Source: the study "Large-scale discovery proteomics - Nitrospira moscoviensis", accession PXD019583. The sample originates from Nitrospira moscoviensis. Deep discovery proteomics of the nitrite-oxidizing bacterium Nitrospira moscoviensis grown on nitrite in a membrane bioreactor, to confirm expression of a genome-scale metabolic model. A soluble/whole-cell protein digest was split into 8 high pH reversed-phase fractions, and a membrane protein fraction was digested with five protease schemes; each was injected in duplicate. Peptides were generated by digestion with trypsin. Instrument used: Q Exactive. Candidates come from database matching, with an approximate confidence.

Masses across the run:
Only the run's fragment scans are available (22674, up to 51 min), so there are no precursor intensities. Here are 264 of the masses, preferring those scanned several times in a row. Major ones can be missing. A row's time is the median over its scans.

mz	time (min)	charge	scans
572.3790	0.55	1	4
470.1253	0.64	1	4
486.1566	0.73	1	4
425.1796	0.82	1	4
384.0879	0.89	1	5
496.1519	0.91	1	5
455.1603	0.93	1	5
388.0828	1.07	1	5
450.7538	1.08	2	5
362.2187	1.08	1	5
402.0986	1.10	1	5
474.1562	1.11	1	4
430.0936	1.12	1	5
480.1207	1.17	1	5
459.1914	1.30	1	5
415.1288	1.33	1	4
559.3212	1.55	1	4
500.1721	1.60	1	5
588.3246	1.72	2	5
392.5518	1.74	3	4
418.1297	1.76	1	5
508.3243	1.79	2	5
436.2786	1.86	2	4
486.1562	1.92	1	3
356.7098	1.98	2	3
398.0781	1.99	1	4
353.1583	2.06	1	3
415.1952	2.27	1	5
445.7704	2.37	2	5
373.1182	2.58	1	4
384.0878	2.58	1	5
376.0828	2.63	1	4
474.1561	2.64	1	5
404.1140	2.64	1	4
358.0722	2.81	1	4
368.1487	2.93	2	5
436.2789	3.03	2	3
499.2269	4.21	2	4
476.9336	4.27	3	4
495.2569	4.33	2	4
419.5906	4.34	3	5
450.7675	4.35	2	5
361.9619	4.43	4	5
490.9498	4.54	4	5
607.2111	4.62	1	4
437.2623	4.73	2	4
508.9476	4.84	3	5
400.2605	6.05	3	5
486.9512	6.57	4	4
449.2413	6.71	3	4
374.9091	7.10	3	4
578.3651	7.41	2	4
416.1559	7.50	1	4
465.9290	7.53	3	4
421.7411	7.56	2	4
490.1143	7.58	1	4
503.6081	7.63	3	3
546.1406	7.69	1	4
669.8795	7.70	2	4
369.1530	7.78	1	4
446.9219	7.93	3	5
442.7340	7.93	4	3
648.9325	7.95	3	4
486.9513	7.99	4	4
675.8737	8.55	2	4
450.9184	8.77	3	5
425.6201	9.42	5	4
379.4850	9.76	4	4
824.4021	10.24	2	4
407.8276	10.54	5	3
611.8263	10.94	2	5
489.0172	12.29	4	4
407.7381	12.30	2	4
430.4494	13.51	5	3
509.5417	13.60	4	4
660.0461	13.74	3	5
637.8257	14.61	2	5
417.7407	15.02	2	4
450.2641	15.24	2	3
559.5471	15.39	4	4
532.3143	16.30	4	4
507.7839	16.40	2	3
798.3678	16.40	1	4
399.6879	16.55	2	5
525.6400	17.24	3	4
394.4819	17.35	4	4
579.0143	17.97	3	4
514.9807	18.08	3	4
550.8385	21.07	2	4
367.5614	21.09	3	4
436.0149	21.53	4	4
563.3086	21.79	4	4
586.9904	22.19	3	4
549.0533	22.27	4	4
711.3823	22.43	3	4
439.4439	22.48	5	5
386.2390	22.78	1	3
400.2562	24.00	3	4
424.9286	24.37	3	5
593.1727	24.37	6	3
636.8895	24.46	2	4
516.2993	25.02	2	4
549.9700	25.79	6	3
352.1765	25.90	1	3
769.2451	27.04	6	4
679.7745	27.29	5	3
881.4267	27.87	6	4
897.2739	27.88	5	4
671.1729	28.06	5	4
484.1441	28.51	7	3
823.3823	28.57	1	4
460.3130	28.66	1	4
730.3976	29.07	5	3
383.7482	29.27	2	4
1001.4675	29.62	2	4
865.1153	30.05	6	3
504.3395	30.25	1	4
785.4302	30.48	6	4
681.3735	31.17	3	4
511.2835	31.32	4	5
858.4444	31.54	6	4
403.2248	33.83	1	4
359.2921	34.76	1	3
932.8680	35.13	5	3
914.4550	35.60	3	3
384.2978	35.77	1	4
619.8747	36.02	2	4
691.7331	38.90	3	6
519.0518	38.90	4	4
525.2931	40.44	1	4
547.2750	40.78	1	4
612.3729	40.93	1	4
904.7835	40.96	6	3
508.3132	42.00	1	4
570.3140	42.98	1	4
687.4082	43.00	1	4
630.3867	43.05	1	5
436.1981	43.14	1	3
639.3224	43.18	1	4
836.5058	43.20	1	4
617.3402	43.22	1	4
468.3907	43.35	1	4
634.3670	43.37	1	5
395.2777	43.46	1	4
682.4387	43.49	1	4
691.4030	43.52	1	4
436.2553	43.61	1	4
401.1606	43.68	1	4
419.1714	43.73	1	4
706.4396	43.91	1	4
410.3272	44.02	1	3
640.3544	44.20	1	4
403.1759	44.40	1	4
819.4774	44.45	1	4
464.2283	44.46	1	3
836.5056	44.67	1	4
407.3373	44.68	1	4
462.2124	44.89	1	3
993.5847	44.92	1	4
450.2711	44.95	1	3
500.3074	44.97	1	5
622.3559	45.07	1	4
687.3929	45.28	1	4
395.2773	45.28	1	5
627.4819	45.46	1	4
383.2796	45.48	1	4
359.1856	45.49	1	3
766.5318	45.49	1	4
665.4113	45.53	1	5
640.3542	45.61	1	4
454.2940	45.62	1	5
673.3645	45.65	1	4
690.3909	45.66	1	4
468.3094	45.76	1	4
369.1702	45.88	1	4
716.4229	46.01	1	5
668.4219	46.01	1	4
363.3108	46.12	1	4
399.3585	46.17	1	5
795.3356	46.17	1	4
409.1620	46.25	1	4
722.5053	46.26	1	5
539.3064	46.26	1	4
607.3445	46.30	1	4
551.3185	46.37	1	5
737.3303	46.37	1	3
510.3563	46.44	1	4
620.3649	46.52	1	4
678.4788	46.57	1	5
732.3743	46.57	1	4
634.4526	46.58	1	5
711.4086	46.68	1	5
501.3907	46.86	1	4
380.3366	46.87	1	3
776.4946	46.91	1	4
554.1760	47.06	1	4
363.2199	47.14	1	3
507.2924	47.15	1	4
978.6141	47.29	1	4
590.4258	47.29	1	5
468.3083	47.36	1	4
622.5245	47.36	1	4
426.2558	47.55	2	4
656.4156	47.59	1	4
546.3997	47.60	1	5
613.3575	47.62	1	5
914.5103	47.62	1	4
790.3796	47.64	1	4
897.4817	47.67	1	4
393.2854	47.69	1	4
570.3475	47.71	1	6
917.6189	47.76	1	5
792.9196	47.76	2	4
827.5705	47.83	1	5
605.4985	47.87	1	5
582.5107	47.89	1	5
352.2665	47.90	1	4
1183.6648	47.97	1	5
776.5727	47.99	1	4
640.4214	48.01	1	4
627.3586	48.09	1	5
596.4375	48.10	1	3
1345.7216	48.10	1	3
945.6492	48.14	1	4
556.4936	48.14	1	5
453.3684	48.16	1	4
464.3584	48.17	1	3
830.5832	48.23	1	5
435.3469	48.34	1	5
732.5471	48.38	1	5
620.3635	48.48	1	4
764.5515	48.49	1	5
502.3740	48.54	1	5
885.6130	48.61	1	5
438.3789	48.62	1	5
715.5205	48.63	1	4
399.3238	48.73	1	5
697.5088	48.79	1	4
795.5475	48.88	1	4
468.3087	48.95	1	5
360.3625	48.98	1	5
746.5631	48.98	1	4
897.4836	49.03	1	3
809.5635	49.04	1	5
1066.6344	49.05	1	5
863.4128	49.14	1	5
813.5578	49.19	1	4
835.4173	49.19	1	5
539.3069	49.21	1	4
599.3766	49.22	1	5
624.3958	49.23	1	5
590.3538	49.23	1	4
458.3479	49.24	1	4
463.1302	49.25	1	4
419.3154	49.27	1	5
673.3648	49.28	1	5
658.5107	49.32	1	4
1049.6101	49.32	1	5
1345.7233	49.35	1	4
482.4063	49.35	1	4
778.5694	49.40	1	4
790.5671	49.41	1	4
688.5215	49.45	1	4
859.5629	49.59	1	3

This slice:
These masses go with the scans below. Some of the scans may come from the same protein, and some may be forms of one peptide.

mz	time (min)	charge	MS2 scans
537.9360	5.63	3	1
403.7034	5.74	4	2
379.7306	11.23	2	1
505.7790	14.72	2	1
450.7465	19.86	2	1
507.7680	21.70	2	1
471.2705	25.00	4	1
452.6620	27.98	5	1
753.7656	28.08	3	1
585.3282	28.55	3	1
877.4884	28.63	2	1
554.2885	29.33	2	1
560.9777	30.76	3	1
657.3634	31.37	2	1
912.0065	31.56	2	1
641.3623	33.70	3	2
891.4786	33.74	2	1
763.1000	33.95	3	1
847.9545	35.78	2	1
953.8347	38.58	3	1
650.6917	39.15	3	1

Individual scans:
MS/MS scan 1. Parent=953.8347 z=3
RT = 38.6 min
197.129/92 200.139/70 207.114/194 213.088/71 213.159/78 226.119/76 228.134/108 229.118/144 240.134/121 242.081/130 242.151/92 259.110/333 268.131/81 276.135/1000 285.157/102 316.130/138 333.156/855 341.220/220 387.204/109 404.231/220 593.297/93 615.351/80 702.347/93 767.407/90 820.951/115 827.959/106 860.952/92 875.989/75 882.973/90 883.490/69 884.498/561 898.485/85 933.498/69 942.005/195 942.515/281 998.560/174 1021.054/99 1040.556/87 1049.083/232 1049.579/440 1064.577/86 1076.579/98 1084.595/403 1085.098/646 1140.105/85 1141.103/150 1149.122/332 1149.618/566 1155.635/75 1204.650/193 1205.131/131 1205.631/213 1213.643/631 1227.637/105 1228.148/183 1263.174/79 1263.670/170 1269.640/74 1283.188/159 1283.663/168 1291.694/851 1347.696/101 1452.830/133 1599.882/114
Proposed peptide: FQGVEEATLDLYTAVRNAYLQTRAK isolated at M+2
Est. probability: 90%
From: Putative VacJ-like lipoprotein (NITMOv2_4549, A0A0K2GJ00)
Fragment ions:
ion	m/z
y2-H2O	200.14
internal VE	229.12
internal LQ	242.15
b2-NH3	259.11
b2	276.14
internal QGV	285.16
b3-NH3	316.13
b3	333.16
y14 2+	827.96
y15-NH3 2+	875.99
y15 2+	884.50
y16 2+	942.01
y16 2+ isotope	942.52
y17 2+	998.56
y18-NH3 2+	1040.56
y18 2+	1049.08
y18 2+ isotope	1049.58
y9	1064.58
y19 2+	1084.60
y19 2+ isotope	1085.10
y20-H2O 2+	1140.11
y20 2+	1149.12
y20 2+ isotope	1149.62
y21-H2O 2+	1204.65
y21-NH3 2+	1205.13
y21-NH3 2+ isotope	1205.63
y21 2+	1213.64
y22 2+	1263.17
y22 2+ isotope	1263.67
y23-NH3 2+	1283.19
y23 2+	1291.69
b24-NH3 2+	1347.70

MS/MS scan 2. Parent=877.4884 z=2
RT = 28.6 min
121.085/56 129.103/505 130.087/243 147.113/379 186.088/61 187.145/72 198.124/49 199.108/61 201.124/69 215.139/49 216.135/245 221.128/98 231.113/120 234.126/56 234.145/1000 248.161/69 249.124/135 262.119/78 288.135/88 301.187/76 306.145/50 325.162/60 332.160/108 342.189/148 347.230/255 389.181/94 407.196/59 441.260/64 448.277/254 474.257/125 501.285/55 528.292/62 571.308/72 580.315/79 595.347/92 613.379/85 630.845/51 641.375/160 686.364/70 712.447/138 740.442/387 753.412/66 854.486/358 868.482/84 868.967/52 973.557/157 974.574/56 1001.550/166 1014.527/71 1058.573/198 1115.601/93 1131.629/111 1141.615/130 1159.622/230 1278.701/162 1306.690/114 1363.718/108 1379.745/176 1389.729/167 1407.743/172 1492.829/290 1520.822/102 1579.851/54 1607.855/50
Proposed peptide: GQRVSLVNFGTFTISK
Est. probability: 99%
From: HU, DNA-binding transcriptional regulator, beta subunit (hupB, A0A0K2G735)
Fragment ions:
ion	m/z
y1-H2O	129.10
y1-NH3	130.09
y1	147.11
b2	186.09
internal TI-CO	187.15
internal SL	201.12
internal TI	215.14
y2-H2O	216.14
internal TF-CO	221.13
internal TF-H2O	231.11
y2	234.15
internal TF	249.12
internal NF	262.12
internal FGT-H2O	288.14
internal FGT	306.15
b3-NH3	325.16
b3	342.19
y3	347.23
internal GTFT	407.20
b4	441.26
y4	448.28
b9 2+	501.29
b5	528.29
b11-H2O 2+	571.31
b11 2+	580.32
y5	595.35
a6	613.38
b6	641.38
a7	712.45
b7	740.44
y7	753.41
b8	854.49
parent-H2O 2+	868.48
parent-NH3 2+	868.97
a9	973.56
b9	1001.55
y9	1014.53
b10	1058.57
a11	1131.63
b11-H2O	1141.62
b11	1159.62
a12	1278.70
b12	1306.69
a13	1379.75
b13-H2O	1389.73
b13	1407.74
a14	1492.83
b14	1520.82
a15	1579.85
b15	1607.86

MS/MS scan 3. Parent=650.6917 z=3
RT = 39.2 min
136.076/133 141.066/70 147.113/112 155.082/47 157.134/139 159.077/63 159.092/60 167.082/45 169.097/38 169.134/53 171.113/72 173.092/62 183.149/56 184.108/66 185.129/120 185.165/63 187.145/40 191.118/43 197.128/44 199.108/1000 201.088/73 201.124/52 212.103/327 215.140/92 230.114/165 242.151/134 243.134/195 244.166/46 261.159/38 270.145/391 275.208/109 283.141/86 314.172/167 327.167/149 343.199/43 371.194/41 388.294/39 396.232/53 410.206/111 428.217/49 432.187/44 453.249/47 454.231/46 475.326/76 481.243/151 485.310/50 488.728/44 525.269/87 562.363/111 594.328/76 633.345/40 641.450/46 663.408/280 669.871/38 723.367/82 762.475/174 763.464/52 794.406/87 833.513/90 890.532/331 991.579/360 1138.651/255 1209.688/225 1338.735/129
Proposed peptide: [Formyl]-VAAGTALEAFTGAVTSSLKK
Est. probability: 85%
From: HU, DNA-binding transcriptional regulator, beta subunit (hupB, A0A0K2G735)
Fragment ions:
ion	m/z
internal GT-H2O	141.07
y1	147.11
internal TA-H2O	155.08
internal AL-CO	157.13
internal GT	159.08
a2	171.11
internal TA	173.09
internal AL	185.13
b2	199.11
internal EA	201.09
internal VT	201.12
internal AGT-H2O	212.10
internal LE-CO	215.14
internal AGT	230.11
a3	242.15
internal LE	243.13
b3	270.15
y2	275.21
internal ALE	314.17
b4	327.17
internal GTAL	343.20
y3	388.29
b5-H2O	410.21
b5	428.22
y4	475.33
b6-H2O	481.24
y5	562.36
b7-H2O	594.33
y6	663.41
y13 2+	669.87
b8-H2O	723.37
y7	762.48
b9-H2O	794.41
y8	833.51
y9	890.53
y10	991.58
y11	1138.65
y12	1209.69
y13	1338.74

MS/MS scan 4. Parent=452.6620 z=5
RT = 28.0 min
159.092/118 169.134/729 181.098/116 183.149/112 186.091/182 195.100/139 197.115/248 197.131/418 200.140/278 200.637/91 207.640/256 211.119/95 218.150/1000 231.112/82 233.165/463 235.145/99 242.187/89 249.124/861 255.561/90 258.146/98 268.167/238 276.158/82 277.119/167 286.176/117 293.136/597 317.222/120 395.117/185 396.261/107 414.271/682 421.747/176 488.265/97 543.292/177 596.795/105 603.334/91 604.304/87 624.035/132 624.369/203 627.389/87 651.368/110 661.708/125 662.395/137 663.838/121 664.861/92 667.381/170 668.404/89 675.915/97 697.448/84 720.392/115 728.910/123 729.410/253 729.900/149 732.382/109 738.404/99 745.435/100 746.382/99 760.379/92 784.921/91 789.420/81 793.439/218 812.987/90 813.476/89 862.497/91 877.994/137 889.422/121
Proposed peptide: IFEFNRQVDRWILKPVAK
Est. probability: 90%
From: Putative VacJ-like lipoprotein (NITMOv2_4549, A0A0K2GJ00)
Fragment ions:
ion	m/z
imm W	159.09
y2-H2O	200.14
y4 2+	207.64
y2	218.15
a2	233.17
internal PVA	268.17
y3	317.22
y4-H2O	396.26
y4	414.27
y15 3+	624.04
y15 3+ isotope	624.37
b11 2+	746.38

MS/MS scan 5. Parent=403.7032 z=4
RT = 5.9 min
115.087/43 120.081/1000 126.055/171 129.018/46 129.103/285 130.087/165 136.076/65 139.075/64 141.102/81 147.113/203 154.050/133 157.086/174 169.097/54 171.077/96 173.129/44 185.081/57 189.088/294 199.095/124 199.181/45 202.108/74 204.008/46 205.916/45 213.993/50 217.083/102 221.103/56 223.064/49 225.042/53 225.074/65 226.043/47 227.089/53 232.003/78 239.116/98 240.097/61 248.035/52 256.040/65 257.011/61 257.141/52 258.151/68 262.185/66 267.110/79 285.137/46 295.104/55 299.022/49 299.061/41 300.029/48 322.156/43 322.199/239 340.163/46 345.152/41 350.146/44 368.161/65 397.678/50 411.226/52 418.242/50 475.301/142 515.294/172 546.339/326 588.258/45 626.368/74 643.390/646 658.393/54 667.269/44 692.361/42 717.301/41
Proposed peptide: SEEHTTHFPATRAK
Est. probability: 90%
From: UPF0114 protein NITMOv2_0509 (NITMOv2_0509, A0A0K2G7P5)
Fragment ions:
ion	m/z
imm F	120.08
y1-H2O	129.10
y1-NH3	130.09
internal PA-CO	141.10
y1	147.11
internal PA	169.10
a2	189.09
b2	217.08
internal HT-H2O	221.10
internal HT	239.12
internal HF-CO	257.14
internal EH	267.11
internal HF	285.14
y6 2+	322.20
internal HTT	340.16
internal EHT-H2O	350.15
internal EHT	368.16
y4	475.30
y5	546.34
y6-NH3	626.37
y6	643.39
b6-H2O	667.27

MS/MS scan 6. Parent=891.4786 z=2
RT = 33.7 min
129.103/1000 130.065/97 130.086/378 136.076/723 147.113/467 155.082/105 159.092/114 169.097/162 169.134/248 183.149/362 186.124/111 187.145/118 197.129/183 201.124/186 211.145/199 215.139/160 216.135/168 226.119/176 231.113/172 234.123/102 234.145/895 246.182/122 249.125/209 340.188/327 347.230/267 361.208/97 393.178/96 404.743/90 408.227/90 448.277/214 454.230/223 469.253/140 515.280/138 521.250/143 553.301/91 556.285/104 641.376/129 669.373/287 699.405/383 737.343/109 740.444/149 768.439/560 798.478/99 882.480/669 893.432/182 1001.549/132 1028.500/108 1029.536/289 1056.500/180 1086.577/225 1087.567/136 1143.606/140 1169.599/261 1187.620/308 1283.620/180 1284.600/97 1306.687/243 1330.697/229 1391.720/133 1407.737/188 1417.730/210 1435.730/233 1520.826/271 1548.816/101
Proposed peptide: not identified

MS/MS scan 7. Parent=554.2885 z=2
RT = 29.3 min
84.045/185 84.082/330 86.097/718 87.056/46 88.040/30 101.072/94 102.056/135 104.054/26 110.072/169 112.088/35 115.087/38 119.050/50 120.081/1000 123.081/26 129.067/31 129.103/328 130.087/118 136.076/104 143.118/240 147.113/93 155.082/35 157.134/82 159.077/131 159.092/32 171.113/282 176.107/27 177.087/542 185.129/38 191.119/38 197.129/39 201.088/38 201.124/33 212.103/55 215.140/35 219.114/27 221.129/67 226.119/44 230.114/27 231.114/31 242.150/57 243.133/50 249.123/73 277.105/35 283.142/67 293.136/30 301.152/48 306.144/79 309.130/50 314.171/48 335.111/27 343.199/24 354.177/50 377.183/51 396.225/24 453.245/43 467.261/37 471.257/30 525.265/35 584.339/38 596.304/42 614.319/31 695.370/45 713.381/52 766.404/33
Proposed peptide: VAAGTALEAFTG
Est. probability: 99%
From: HU, DNA-binding transcriptional regulator, beta subunit (hupB, A0A0K2G735)
Fragment ions:
ion	m/z
imm E-H2O	84.05
imm L/I	86.10
internal AG-CO	101.07
imm E	102.06
imm F	120.08
internal AG	129.07
a2	143.12
internal AL-CO	157.13
y2-H2O	159.08
b2	171.11
y2	177.09
internal AL	185.13
internal AF-CO	191.12
internal EA	201.09
internal AGT-H2O	212.10
internal LE-CO	215.14
internal AF	219.11
internal FT-CO	221.13
internal AGT	230.11
internal FT-H2O	231.11
b3	242.15
internal LE	243.13
internal FT	249.12
internal AAGT	301.15
y3-H2O	306.14
internal ALE	314.17
internal GTAL	343.20
y4-H2O	377.18
b6-H2O	453.25
b6	471.26
b7	584.34
b8-H2O	695.37
b8	713.38
b9-H2O	766.40

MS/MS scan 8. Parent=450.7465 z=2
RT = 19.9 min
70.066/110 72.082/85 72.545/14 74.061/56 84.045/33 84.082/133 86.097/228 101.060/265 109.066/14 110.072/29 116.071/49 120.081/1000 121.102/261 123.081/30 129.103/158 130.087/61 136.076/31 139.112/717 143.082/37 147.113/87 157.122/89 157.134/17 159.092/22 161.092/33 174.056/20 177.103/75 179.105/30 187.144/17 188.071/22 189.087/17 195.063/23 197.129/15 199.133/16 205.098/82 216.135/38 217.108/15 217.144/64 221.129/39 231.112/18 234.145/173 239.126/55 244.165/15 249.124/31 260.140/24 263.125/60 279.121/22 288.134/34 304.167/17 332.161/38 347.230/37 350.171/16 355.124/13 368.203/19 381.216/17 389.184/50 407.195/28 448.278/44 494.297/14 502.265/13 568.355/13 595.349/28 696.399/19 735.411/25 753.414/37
Against scan 2, the neutral mass is about 853.48 Da lighter. Recurring here: that scan's y1, y2, y3, y4, y5 and y7.
Proposed peptide: FGTFTISK
Est. probability: 99%
From: HU, DNA-binding transcriptional regulator, beta subunit (hupB, A0A0K2G735)
Fragment ions:
ion	m/z
imm T	74.06
imm K-NH3	84.08
imm L/I	86.10
imm F	120.08
y1-H2O	129.10
y1-NH3	130.09
y1	147.11
a2	177.10
b2	205.10
y2-H2O	216.14
internal TF-CO	221.13
internal TF-H2O	231.11
y2	234.15
internal TF	249.12
b3-H2O	288.13
internal TFT-H2O	332.16
y3	347.23
internal TFT	350.17
y7-H2O 2+	368.20
internal GTFT	407.20
y4	448.28
y5	595.35
y6	696.40
y7-H2O	735.41
y7	753.41

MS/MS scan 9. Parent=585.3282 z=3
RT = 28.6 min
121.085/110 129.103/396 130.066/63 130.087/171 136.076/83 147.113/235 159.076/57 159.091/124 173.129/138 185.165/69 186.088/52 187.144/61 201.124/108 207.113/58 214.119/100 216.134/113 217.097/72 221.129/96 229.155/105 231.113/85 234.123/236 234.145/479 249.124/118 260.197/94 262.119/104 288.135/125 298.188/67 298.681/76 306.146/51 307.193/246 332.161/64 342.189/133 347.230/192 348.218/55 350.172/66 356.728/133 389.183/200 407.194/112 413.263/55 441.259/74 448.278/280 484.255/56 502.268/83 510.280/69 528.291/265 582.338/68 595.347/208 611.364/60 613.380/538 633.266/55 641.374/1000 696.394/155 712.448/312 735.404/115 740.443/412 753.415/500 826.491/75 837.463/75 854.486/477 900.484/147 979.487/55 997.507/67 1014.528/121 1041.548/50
Same neutral mass as scan 2, in a different charge state and at about the same time. Recurring here: that scan's b8, y1, y2, y3, y4, y5, y7 and y9.
Proposed peptide: GQRVSLVNFGTFTISK
Est. probability: 99%
From: HU, DNA-binding transcriptional regulator, beta subunit (hupB, A0A0K2G735)
Fragment ions:
ion	m/z
y1-H2O	129.10
y1-NH3	130.09
y1	147.11
internal GT	159.08
internal SL-CO	173.13
b2	186.09
internal SL	201.12
internal VN	214.12
y2-H2O	216.13
internal TF-CO	221.13
internal TF-H2O	231.11
internal NF-CO	234.12
y2	234.15
internal TF	249.12
internal NF	262.12
internal FGT-H2O	288.14
internal FGT	306.15
internal TFT-H2O	332.16
b3	342.19
y3	347.23
internal TFT	350.17
internal GTFT	407.19
a4	413.26
b4	441.26
y4	448.28
b5-H2O	510.28
b5	528.29
y5	595.35
a6	613.38
b6	641.37
y6	696.39
a7	712.45
y7-H2O	735.40
b7	740.44
y7	753.42
a8	826.49
b8-NH3	837.46
b8	854.49
y8	900.48
y9-NH3	997.51
y9	1014.53
b10-NH3	1041.55

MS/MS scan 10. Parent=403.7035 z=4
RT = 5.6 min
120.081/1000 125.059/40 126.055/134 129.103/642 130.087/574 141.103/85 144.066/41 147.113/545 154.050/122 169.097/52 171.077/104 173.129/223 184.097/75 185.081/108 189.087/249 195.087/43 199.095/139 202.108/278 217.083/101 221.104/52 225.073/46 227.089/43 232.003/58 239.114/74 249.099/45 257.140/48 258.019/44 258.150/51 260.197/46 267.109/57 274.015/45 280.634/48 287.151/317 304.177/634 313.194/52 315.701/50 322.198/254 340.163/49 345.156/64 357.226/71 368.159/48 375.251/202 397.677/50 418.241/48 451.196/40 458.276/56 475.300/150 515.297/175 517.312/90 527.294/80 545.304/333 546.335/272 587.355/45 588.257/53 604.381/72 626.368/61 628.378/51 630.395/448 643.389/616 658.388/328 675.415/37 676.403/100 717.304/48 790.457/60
The same precursor as scan 5 and at about the same time. Recurring here: scan 5's b2, y1, y4, y5, y6 and y6 2+.
Proposed peptide: SEEHTTHFPATRAK
Est. probability: 90%
From: UPF0114 protein NITMOv2_0509 (NITMOv2_0509, A0A0K2G7P5)
Fragment ions:
ion	m/z
imm F	120.08
y1-H2O	129.10
y1-NH3	130.09
y1	147.11
a2	189.09
b2	217.08
y6-H2O 2+	313.19
y6 2+	322.20
internal HTT	340.16
y3-NH3	357.23
internal EHT	368.16
y4-NH3	458.28
y4	475.30
y5	546.34
y6-NH3	626.37
y6	643.39
y7	790.46

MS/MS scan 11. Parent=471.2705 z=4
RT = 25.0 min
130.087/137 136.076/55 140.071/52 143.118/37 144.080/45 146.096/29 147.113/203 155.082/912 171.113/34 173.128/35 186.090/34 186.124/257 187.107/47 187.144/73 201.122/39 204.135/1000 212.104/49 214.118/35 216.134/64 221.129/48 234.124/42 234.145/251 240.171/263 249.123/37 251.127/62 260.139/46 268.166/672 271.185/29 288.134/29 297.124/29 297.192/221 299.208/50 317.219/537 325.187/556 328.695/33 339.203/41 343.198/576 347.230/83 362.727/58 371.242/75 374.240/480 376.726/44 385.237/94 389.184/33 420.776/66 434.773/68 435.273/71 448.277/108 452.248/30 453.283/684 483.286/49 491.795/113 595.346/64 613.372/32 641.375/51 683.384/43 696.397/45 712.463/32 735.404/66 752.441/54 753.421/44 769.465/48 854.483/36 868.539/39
Relative to scan 9, this peptide measures about 128.09 Da heavier. The peaks in common include that scan's y1, y2, y3, y4, y5, y6 and y7. Moved by the same mass: that scan's b6 to 769.47 (b7 here), b7 to 868.54 (b8 here).
Proposed peptide: KGQRVSLVNFGTFTISK
Est. probability: 99%
From: HU, DNA-binding transcriptional regulator, beta subunit (hupB, A0A0K2G735)
Fragment ions:
ion	m/z
y1-NH3	130.09
y1	147.11
b2	186.12
y2-H2O	216.13
y2	234.15
b6 2+	328.70
y3	347.23
b7-NH3 2+	376.73
b7 2+	385.24
b8 2+	434.77
b8 2+ isotope	435.27
y4	448.28
b9-NH3 2+	483.29
b9 2+	491.80
y5	595.35
y6	696.40
y7-H2O	735.40
b7-NH3	752.44
y7	753.42
b7	769.47
b8	868.54

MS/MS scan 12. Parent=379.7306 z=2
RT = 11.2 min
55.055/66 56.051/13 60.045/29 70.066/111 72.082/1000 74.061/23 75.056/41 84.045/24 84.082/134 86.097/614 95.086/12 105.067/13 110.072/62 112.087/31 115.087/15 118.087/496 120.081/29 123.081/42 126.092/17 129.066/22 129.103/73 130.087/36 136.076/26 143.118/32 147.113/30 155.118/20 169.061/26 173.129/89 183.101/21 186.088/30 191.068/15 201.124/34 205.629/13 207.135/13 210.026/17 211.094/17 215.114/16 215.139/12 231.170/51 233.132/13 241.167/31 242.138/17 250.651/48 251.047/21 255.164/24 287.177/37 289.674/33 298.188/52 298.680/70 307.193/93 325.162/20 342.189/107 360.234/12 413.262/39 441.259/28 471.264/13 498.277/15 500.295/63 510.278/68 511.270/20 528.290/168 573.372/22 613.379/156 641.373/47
Against scan 2, this peptide measures about 995.52 Da lighter. Recurring here: scan 2's b2, b3, b4, b5 and b6.
Proposed peptide: GQRVSLV
Est. probability: 90%
From: HU, DNA-binding transcriptional regulator, beta subunit (hupB, A0A0K2G735)
Fragment ions:
ion	m/z
imm S	60.05
imm V	72.08
imm Q-NH3	84.05
imm L/I	86.10
imm R-NH3	112.09
y1	118.09
b2-NH3	169.06
internal SL-CO	173.13
b2	186.09
internal SL	201.12
y2	231.17
b3-NH3	325.16
b3	342.19
a4	413.26
b4	441.26
a5	500.30
b5-H2O	510.28
b5	528.29
y5	573.37
a6	613.38
b6	641.37

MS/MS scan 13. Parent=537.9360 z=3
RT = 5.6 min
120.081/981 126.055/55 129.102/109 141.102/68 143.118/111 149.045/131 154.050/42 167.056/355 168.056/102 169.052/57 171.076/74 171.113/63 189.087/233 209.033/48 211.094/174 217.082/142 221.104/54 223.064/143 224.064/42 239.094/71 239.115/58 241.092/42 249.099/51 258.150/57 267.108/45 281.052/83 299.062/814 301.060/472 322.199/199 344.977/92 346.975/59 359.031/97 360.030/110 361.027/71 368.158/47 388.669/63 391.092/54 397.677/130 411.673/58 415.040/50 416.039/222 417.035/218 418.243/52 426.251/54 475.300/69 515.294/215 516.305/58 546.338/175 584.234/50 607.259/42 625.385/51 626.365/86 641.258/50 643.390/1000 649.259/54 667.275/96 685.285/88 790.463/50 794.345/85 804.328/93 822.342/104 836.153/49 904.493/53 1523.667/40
The same neutral mass as scan 10, in a different charge state and at about the same time. Recurring here: scan 10's b2, y4, y5, y6, y6 2+ and y7.
Proposed peptide: SEEHTTHFPATRAK
Est. probability: 99%
From: UPF0114 protein NITMOv2_0509 (NITMOv2_0509, A0A0K2G7P5)
Fragment ions:
ion	m/z
imm F	120.08
y1-H2O	129.10
a2	189.09
b2	217.08
y6 2+	322.20
internal EHT	368.16
b7 2+	411.67
y4	475.30
y5	546.34
b5	584.23
y6-H2O	625.39
y6-NH3	626.37
y6	643.39
b6-H2O	667.28
b6	685.29
y7	790.46
a7	794.35
b7-H2O	804.33
b7	822.34

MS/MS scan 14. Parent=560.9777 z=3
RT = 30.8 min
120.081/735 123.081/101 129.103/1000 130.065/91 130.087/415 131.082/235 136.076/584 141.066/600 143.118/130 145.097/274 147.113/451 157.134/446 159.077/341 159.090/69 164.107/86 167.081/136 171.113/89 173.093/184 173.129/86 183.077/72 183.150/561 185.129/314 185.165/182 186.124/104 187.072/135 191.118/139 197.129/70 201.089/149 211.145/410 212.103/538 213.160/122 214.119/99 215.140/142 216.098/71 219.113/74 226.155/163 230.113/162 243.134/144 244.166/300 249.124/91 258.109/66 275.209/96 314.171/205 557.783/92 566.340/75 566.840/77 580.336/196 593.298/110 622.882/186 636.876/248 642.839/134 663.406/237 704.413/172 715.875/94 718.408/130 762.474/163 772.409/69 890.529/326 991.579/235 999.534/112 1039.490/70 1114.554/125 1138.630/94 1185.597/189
Relative to scan 3, this peptide measures about 269.14 Da lighter. The peaks in common include scan 3's y1, y2, y6, y7, y9, y10 and y11. Shifted by that mass: scan 3's b5 to 159.08 (b2 here).
Proposed peptide: GTALEAFTGAVTSSLKK
Est. probability: 99%
From: HU, DNA-binding transcriptional regulator, beta subunit (hupB, A0A0K2G735)
Fragment ions:
ion	m/z
imm F	120.08
y1-H2O	129.10
y1-NH3	130.09
a2	131.08
b2-H2O	141.07
y1	147.11
b2	159.08
b3-H2O	212.10
b3	230.11
y2	275.21
internal ALE	314.17
y6	663.41
y7	762.47
y9	890.53
y10	991.58
y11	1138.63

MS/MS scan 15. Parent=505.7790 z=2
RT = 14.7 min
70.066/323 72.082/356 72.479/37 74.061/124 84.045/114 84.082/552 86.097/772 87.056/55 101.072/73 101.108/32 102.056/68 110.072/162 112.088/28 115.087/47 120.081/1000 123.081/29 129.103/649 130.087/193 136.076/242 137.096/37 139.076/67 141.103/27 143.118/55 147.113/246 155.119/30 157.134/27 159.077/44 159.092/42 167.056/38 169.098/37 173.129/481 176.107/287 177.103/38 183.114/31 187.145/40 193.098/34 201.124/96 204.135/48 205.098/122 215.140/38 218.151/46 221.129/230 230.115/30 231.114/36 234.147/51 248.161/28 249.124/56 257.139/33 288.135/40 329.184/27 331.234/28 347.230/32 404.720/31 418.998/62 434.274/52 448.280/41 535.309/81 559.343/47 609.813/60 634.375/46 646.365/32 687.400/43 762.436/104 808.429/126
Proposed peptide: FTGAVTSSLK
Est. probability: 65%
From: HU, DNA-binding transcriptional regulator, beta subunit (hupB, A0A0K2G735), if the peptide is right
Fragment ions:
ion	m/z
imm V	72.08
imm T	74.06
imm K-NH3	84.08
imm L/I	86.10
imm K	101.11
imm F	120.08
y1-H2O	129.10
y1-NH3	130.09
y1	147.11
internal TG	159.08
internal VT-CO	173.13
internal VT-H2O	183.11
internal VT	201.12
a2	221.13
internal TGA	230.12
b2-H2O	231.11
b2	249.12
b3-H2O	288.14
internal TGAV	329.18
y3	347.23
y5	535.31
y6	634.38
y7-H2O	687.40
y8	762.44

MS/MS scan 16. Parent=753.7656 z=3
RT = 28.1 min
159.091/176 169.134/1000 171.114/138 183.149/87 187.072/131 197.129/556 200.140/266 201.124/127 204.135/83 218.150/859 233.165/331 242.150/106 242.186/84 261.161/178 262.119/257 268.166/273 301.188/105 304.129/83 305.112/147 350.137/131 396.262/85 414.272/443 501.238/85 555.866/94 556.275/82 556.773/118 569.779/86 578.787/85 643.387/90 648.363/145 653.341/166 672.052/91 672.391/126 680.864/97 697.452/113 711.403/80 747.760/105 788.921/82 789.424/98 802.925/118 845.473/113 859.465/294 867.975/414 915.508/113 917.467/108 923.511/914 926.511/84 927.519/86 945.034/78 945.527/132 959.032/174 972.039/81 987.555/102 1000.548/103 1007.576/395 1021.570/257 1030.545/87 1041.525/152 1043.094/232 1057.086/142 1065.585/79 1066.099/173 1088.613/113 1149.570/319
Proposed peptide: IFEFNRQVDRWILKPVAK
Est. probability: 99%
From: Putative VacJ-like lipoprotein (NITMOv2_4549, A0A0K2GJ00)
Fragment ions:
ion	m/z
imm W	159.09
y2-H2O	200.14
y2-NH3	201.12
y2	218.15
a2	233.17
b2	261.16
internal PVA	268.17
y4-H2O	396.26
y4	414.27
y9 2+	555.87
b10 2+	653.34
parent-H2O 3+	747.76
b12 2+	802.93
b13 2+	859.47
b7-H2O	917.47
b14 2+	923.51
b15 2+	972.04
b16 2+	1021.57
b17 2+	1057.09
b9	1149.57

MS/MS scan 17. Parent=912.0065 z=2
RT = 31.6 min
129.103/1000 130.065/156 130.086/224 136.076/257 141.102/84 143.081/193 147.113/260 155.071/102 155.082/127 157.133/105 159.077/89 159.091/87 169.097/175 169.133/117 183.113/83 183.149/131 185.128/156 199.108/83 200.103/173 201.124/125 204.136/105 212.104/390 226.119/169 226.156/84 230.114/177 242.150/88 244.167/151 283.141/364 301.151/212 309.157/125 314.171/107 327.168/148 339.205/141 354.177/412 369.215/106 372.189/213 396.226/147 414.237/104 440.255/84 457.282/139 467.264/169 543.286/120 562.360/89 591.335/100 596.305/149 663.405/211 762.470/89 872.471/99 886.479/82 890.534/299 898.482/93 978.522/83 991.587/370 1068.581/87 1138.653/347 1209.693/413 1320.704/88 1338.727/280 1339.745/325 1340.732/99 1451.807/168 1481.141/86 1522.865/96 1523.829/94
Against scan 14, this peptide measures about 142.09 Da heavier. The peaks in common include scan 14's y1, y6, y7, y9, y10 and y11.
Proposed peptide: AAGTALEAFTGAVTSSLKK
Est. probability: 99%
From: HU, DNA-binding transcriptional regulator, beta subunit (hupB, A0A0K2G735)
Fragment ions:
ion	m/z
y1-H2O	129.10
y1-NH3	130.09
b2	143.08
y1	147.11
internal AL-CO	157.13
internal GT	159.08
internal VT-H2O	183.11
internal AL	185.13
b3	200.10
internal VT	201.12
internal AGT-H2O	212.10
internal AGT	230.11
b4-H2O	283.14
b4	301.15
internal ALE	314.17
b5-H2O	354.18
b5	372.19
b6-H2O	467.26
y5	562.36
b7-H2O	596.31
y6	663.41
y7	762.47
y9	890.53
y10	991.59
y11	1138.65
y12	1209.69
y13-H2O	1320.70
y13	1338.73
y14	1451.81
y15	1522.87

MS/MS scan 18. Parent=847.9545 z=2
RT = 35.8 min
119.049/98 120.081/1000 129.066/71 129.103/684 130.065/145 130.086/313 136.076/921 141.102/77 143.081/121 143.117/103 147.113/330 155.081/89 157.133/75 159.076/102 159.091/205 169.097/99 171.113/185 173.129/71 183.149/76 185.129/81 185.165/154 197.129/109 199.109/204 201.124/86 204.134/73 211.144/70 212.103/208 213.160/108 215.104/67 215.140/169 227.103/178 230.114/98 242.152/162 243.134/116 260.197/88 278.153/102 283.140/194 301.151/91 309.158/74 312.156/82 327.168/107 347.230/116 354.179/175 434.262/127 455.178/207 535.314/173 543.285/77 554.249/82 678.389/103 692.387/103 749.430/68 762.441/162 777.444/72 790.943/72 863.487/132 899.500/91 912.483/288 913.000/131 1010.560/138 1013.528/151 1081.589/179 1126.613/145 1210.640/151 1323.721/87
Against scan 17, the neutral mass is about 128.10 Da lighter. Recurring here: that scan's b2, b4 and y1. Moved by the same mass: scan 17's y5 to 434.26 (y4 here), y6 to 535.31 (y5 here), y9 to 762.44 (y8 here), y10 to 863.49 (y9 here), y11 to 1010.56 (y10 here).
Proposed peptide: AAGTALEAFTGAVTSSLK
Est. probability: 99%
From: HU, DNA-binding transcriptional regulator, beta subunit (hupB, A0A0K2G735)
Fragment ions:
ion	m/z
imm F	120.08
y1-H2O	129.10
y1-NH3	130.09
b2	143.08
y1	147.11
internal AGT-H2O	212.10
internal AGT	230.11
y2	260.20
b4-H2O	283.14
b4	301.15
y3	347.23
b5-H2O	354.18
y4	434.26
y5	535.31
y8	762.44
y9	863.49
y10	1010.56
y11	1081.59
y12	1210.64
y13	1323.72

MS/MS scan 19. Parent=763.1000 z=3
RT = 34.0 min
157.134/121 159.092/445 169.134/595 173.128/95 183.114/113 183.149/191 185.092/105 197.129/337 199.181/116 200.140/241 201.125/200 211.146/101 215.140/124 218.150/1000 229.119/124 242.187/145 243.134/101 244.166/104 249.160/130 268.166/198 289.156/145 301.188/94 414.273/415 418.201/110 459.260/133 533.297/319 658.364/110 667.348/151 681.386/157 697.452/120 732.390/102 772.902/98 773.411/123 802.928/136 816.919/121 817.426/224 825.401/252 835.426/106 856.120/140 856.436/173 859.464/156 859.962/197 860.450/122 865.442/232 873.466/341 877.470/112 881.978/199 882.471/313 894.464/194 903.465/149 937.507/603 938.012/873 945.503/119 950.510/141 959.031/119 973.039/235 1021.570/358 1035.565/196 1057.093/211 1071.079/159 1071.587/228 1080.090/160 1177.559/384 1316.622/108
Relative to scan 16, the neutral mass is about 28.00 Da heavier. The peaks in common include that scan's y2 and y4. Shifted by that mass, divided by the ion's charge: scan 16's b2 to 289.16, b9 to 1177.56, b10 2+ to 667.35, b12 2+ to 816.92, b13 2+ to 873.47.
Proposed peptide: [Formyl]-IFEFNRQVDRWILKPVAK
Est. probability: 85%
From: Putative VacJ-like lipoprotein (NITMOv2_4549, A0A0K2GJ00)
Fragment ions:
ion	m/z
imm W	159.09
y2-H2O	200.14
y2-NH3	201.13
y2	218.15
internal PVA	268.17
b2	289.16
y4	414.27
b3	418.20
b10 2+	667.35
b12 2+	816.92
b12 2+ isotope	817.43
b13 2+	873.47
b14 2+	937.51
b14 2+ isotope	938.01
b16 2+	1035.57
b17 2+	1071.08
b17 2+ isotope	1071.59
b9	1177.56
b10-NH3	1316.62

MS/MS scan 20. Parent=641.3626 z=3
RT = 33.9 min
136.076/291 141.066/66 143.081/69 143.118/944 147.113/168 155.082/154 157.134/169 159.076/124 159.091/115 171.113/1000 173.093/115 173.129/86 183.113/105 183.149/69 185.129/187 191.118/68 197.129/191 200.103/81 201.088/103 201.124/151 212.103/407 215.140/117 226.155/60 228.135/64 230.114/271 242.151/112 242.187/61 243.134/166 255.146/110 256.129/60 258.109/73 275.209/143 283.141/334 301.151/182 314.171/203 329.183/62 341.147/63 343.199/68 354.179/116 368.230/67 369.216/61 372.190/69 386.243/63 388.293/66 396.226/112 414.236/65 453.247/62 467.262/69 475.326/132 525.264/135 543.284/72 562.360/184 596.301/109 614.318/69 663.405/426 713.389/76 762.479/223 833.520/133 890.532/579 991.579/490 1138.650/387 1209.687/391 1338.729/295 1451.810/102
Compared with scan 3, this peptide measures about 27.99 Da lighter. Recurring here: that scan's y5, y6, y7, y9, y10, y11, y12 and y13. Shifted by that mass: that scan's b3 to 242.15.
Proposed peptide: VAAGTALEAFTGAVTSSLKK
Est. probability: 99%
From: HU, DNA-binding transcriptional regulator, beta subunit (hupB, A0A0K2G735)
Fragment ions:
ion	m/z
internal GT-H2O	141.07
internal AA	143.08
a2	143.12
y1	147.11
internal TA-H2O	155.08
internal AL-CO	157.13
internal GT	159.08
b2	171.11
internal TA	173.09
internal VT-CO	173.13
internal VT-H2O	183.11
internal AL	185.13
internal AAG	200.10
internal EA	201.09
internal VT	201.12
internal AGT-H2O	212.10
internal LE-CO	215.14
internal GAV	228.14
internal AGT	230.11
b3	242.15
internal LK	242.19
internal LE	243.13
y2	275.21
internal AAGT	301.15
internal ALE	314.17
internal TGAV	329.18
internal GTAL	343.20
y3	388.29
b6-H2O	453.25
y4	475.33
y5	562.36
y6	663.41
b8	713.39
y7	762.48
y9	890.53
y10	991.58
y11	1138.65
y12	1209.69
y13	1338.73
y14	1451.81

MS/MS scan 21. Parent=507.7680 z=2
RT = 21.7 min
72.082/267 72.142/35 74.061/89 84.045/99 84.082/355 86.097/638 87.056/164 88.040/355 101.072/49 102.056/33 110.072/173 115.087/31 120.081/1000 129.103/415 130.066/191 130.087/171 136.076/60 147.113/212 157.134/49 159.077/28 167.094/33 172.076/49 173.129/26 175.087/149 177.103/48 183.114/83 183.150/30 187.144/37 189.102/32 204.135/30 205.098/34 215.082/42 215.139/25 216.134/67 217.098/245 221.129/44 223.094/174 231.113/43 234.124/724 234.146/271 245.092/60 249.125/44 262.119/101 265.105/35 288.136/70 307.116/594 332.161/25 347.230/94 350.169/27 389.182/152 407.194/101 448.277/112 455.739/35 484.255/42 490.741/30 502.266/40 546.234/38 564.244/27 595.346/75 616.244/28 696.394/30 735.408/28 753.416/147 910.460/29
Compared with scan 8, the neutral mass is about 114.04 Da heavier. Shared peaks include scan 8's y1, y2, y3, y4, y5, y6 and y7.
Proposed peptide: NFGTFTISK
Est. probability: 99%
From: HU, DNA-binding transcriptional regulator, beta subunit (hupB, A0A0K2G735)
Fragment ions:
ion	m/z
imm T	74.06
imm K-NH3	84.08
imm L/I	86.10
a1	87.06
imm F	120.08
y1-H2O	129.10
y1-NH3	130.09
y1	147.11
internal GT	159.08
internal FG-CO	177.10
internal TI-CO	187.14
internal FG	205.10
internal TI	215.14
y2-H2O	216.13
internal TF-CO	221.13
internal TF-H2O	231.11
a2	234.12
y2	234.15
b2-NH3	245.09
internal TF	249.13
b2	262.12
internal TFT-H2O	332.16
y3	347.23
internal TFT	350.17
internal GTFT	407.19
y4	448.28
y5	595.35
y6	696.39
y7-H2O	735.41
y7	753.42

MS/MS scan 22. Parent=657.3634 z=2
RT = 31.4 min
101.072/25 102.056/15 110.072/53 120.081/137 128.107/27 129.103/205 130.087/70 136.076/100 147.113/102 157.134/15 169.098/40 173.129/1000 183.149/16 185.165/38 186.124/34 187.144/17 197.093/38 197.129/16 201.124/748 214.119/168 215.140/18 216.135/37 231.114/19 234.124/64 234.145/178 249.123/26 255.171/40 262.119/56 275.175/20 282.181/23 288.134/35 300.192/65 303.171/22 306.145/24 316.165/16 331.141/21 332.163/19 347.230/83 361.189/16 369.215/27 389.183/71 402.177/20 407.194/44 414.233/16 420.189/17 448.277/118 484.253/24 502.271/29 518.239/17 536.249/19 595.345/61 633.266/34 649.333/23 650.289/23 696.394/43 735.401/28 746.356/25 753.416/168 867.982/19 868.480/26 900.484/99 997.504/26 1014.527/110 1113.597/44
Compared with scan 21, this peptide measures about 299.19 Da heavier. Recurring here: that scan's y1, y2, y3, y4, y5, y6 and y7.
Proposed peptide: SLVNFGTFTISK
Est. probability: 99%
From: HU, DNA-binding transcriptional regulator, beta subunit (hupB, A0A0K2G735)
Fragment ions:
ion	m/z
imm F	120.08
y1-H2O	129.10
y1-NH3	130.09
y1	147.11
a2	173.13
internal VN-CO	186.12
internal TI-CO	187.14
internal TI-H2O	197.13
b2	201.12
internal VN	214.12
internal TI	215.14
y2-H2O	216.14
internal TF-H2O	231.11
internal NF-CO	234.12
y2	234.15
internal TF	249.12
internal NF	262.12
b3-H2O	282.18
internal FGT-H2O	288.13
b3	300.19
internal FGT	306.15
y3	347.23
internal VNF	361.19
internal GTFT	407.19
b4	414.23
internal NFGT	420.19
y4	448.28
y5	595.35
y6	696.39
y7-H2O	735.40
y7	753.42
y8	900.48
y9-NH3	997.50
y9	1014.53
y10	1113.60

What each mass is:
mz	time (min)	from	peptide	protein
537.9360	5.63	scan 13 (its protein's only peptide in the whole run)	SEEHTTHFPATRAK	UPF0114 protein NITMOv2_0509 (A0A0K2G7P5) (rests on one peptide)
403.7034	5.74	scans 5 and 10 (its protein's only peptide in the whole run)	SEEHTTHFPATRAK	UPF0114 protein NITMOv2_0509 (A0A0K2G7P5) (rests on one peptide)
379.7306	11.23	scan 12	GQRVSLV	hupB
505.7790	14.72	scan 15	FTGAVTSSLK (uncertain)	hupB, if the peptide is right
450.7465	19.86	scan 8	FGTFTISK	hupB
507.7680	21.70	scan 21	NFGTFTISK	hupB
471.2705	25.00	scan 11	KGQRVSLVNFGTFTISK	hupB
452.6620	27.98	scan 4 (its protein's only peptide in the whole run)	IFEFNRQVDRWILKPVAK	Putative VacJ-like lipoprotein (A0A0K2GJ00) (rests on one peptide)
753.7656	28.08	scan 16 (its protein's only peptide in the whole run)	IFEFNRQVDRWILKPVAK	Putative VacJ-like lipoprotein (A0A0K2GJ00) (rests on one peptide)
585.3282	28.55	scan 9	GQRVSLVNFGTFTISK	hupB
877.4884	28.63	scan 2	GQRVSLVNFGTFTISK	hupB
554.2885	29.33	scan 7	VAAGTALEAFTG	hupB
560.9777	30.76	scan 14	GTALEAFTGAVTSSLKK	hupB
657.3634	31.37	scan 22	SLVNFGTFTISK	hupB
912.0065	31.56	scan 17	AAGTALEAFTGAVTSSLKK	hupB
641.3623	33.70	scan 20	VAAGTALEAFTGAVTSSLKK	hupB
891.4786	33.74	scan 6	unlabelled	-
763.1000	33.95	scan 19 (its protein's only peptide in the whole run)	[Formyl]-IFEFNRQVDRWILKPVAK	Putative VacJ-like lipoprotein (A0A0K2GJ00) (rests on one peptide)
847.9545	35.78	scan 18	AAGTALEAFTGAVTSSLK	hupB
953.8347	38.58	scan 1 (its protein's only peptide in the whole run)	FQGVEEATLDLYTAVRNAYLQTRAK isolated at M+2	Putative VacJ-like lipoprotein (A0A0K2GJ00) (rests on one peptide)
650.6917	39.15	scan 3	[Formyl]-VAAGTALEAFTGAVTSSLKK	hupB

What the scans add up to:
- Scans 1, 4, 16 and 19: 2 peptides of Putative VacJ-like lipoprotein (NITMOv2_4549, A0A0K2GJ00). These scans cover residues 93-110 and 271-295 of its 299 residues.
- Scans 2, 3, 7, 8, 9, 11, 12, 14, 17, 18, 20, 21 and 22: 11 peptides of HU, DNA-binding transcriptional regulator, beta subunit (hupB, A0A0K2G735). These scans cover residues 19-54 of its 90 residues. Scan 15 may belong here too.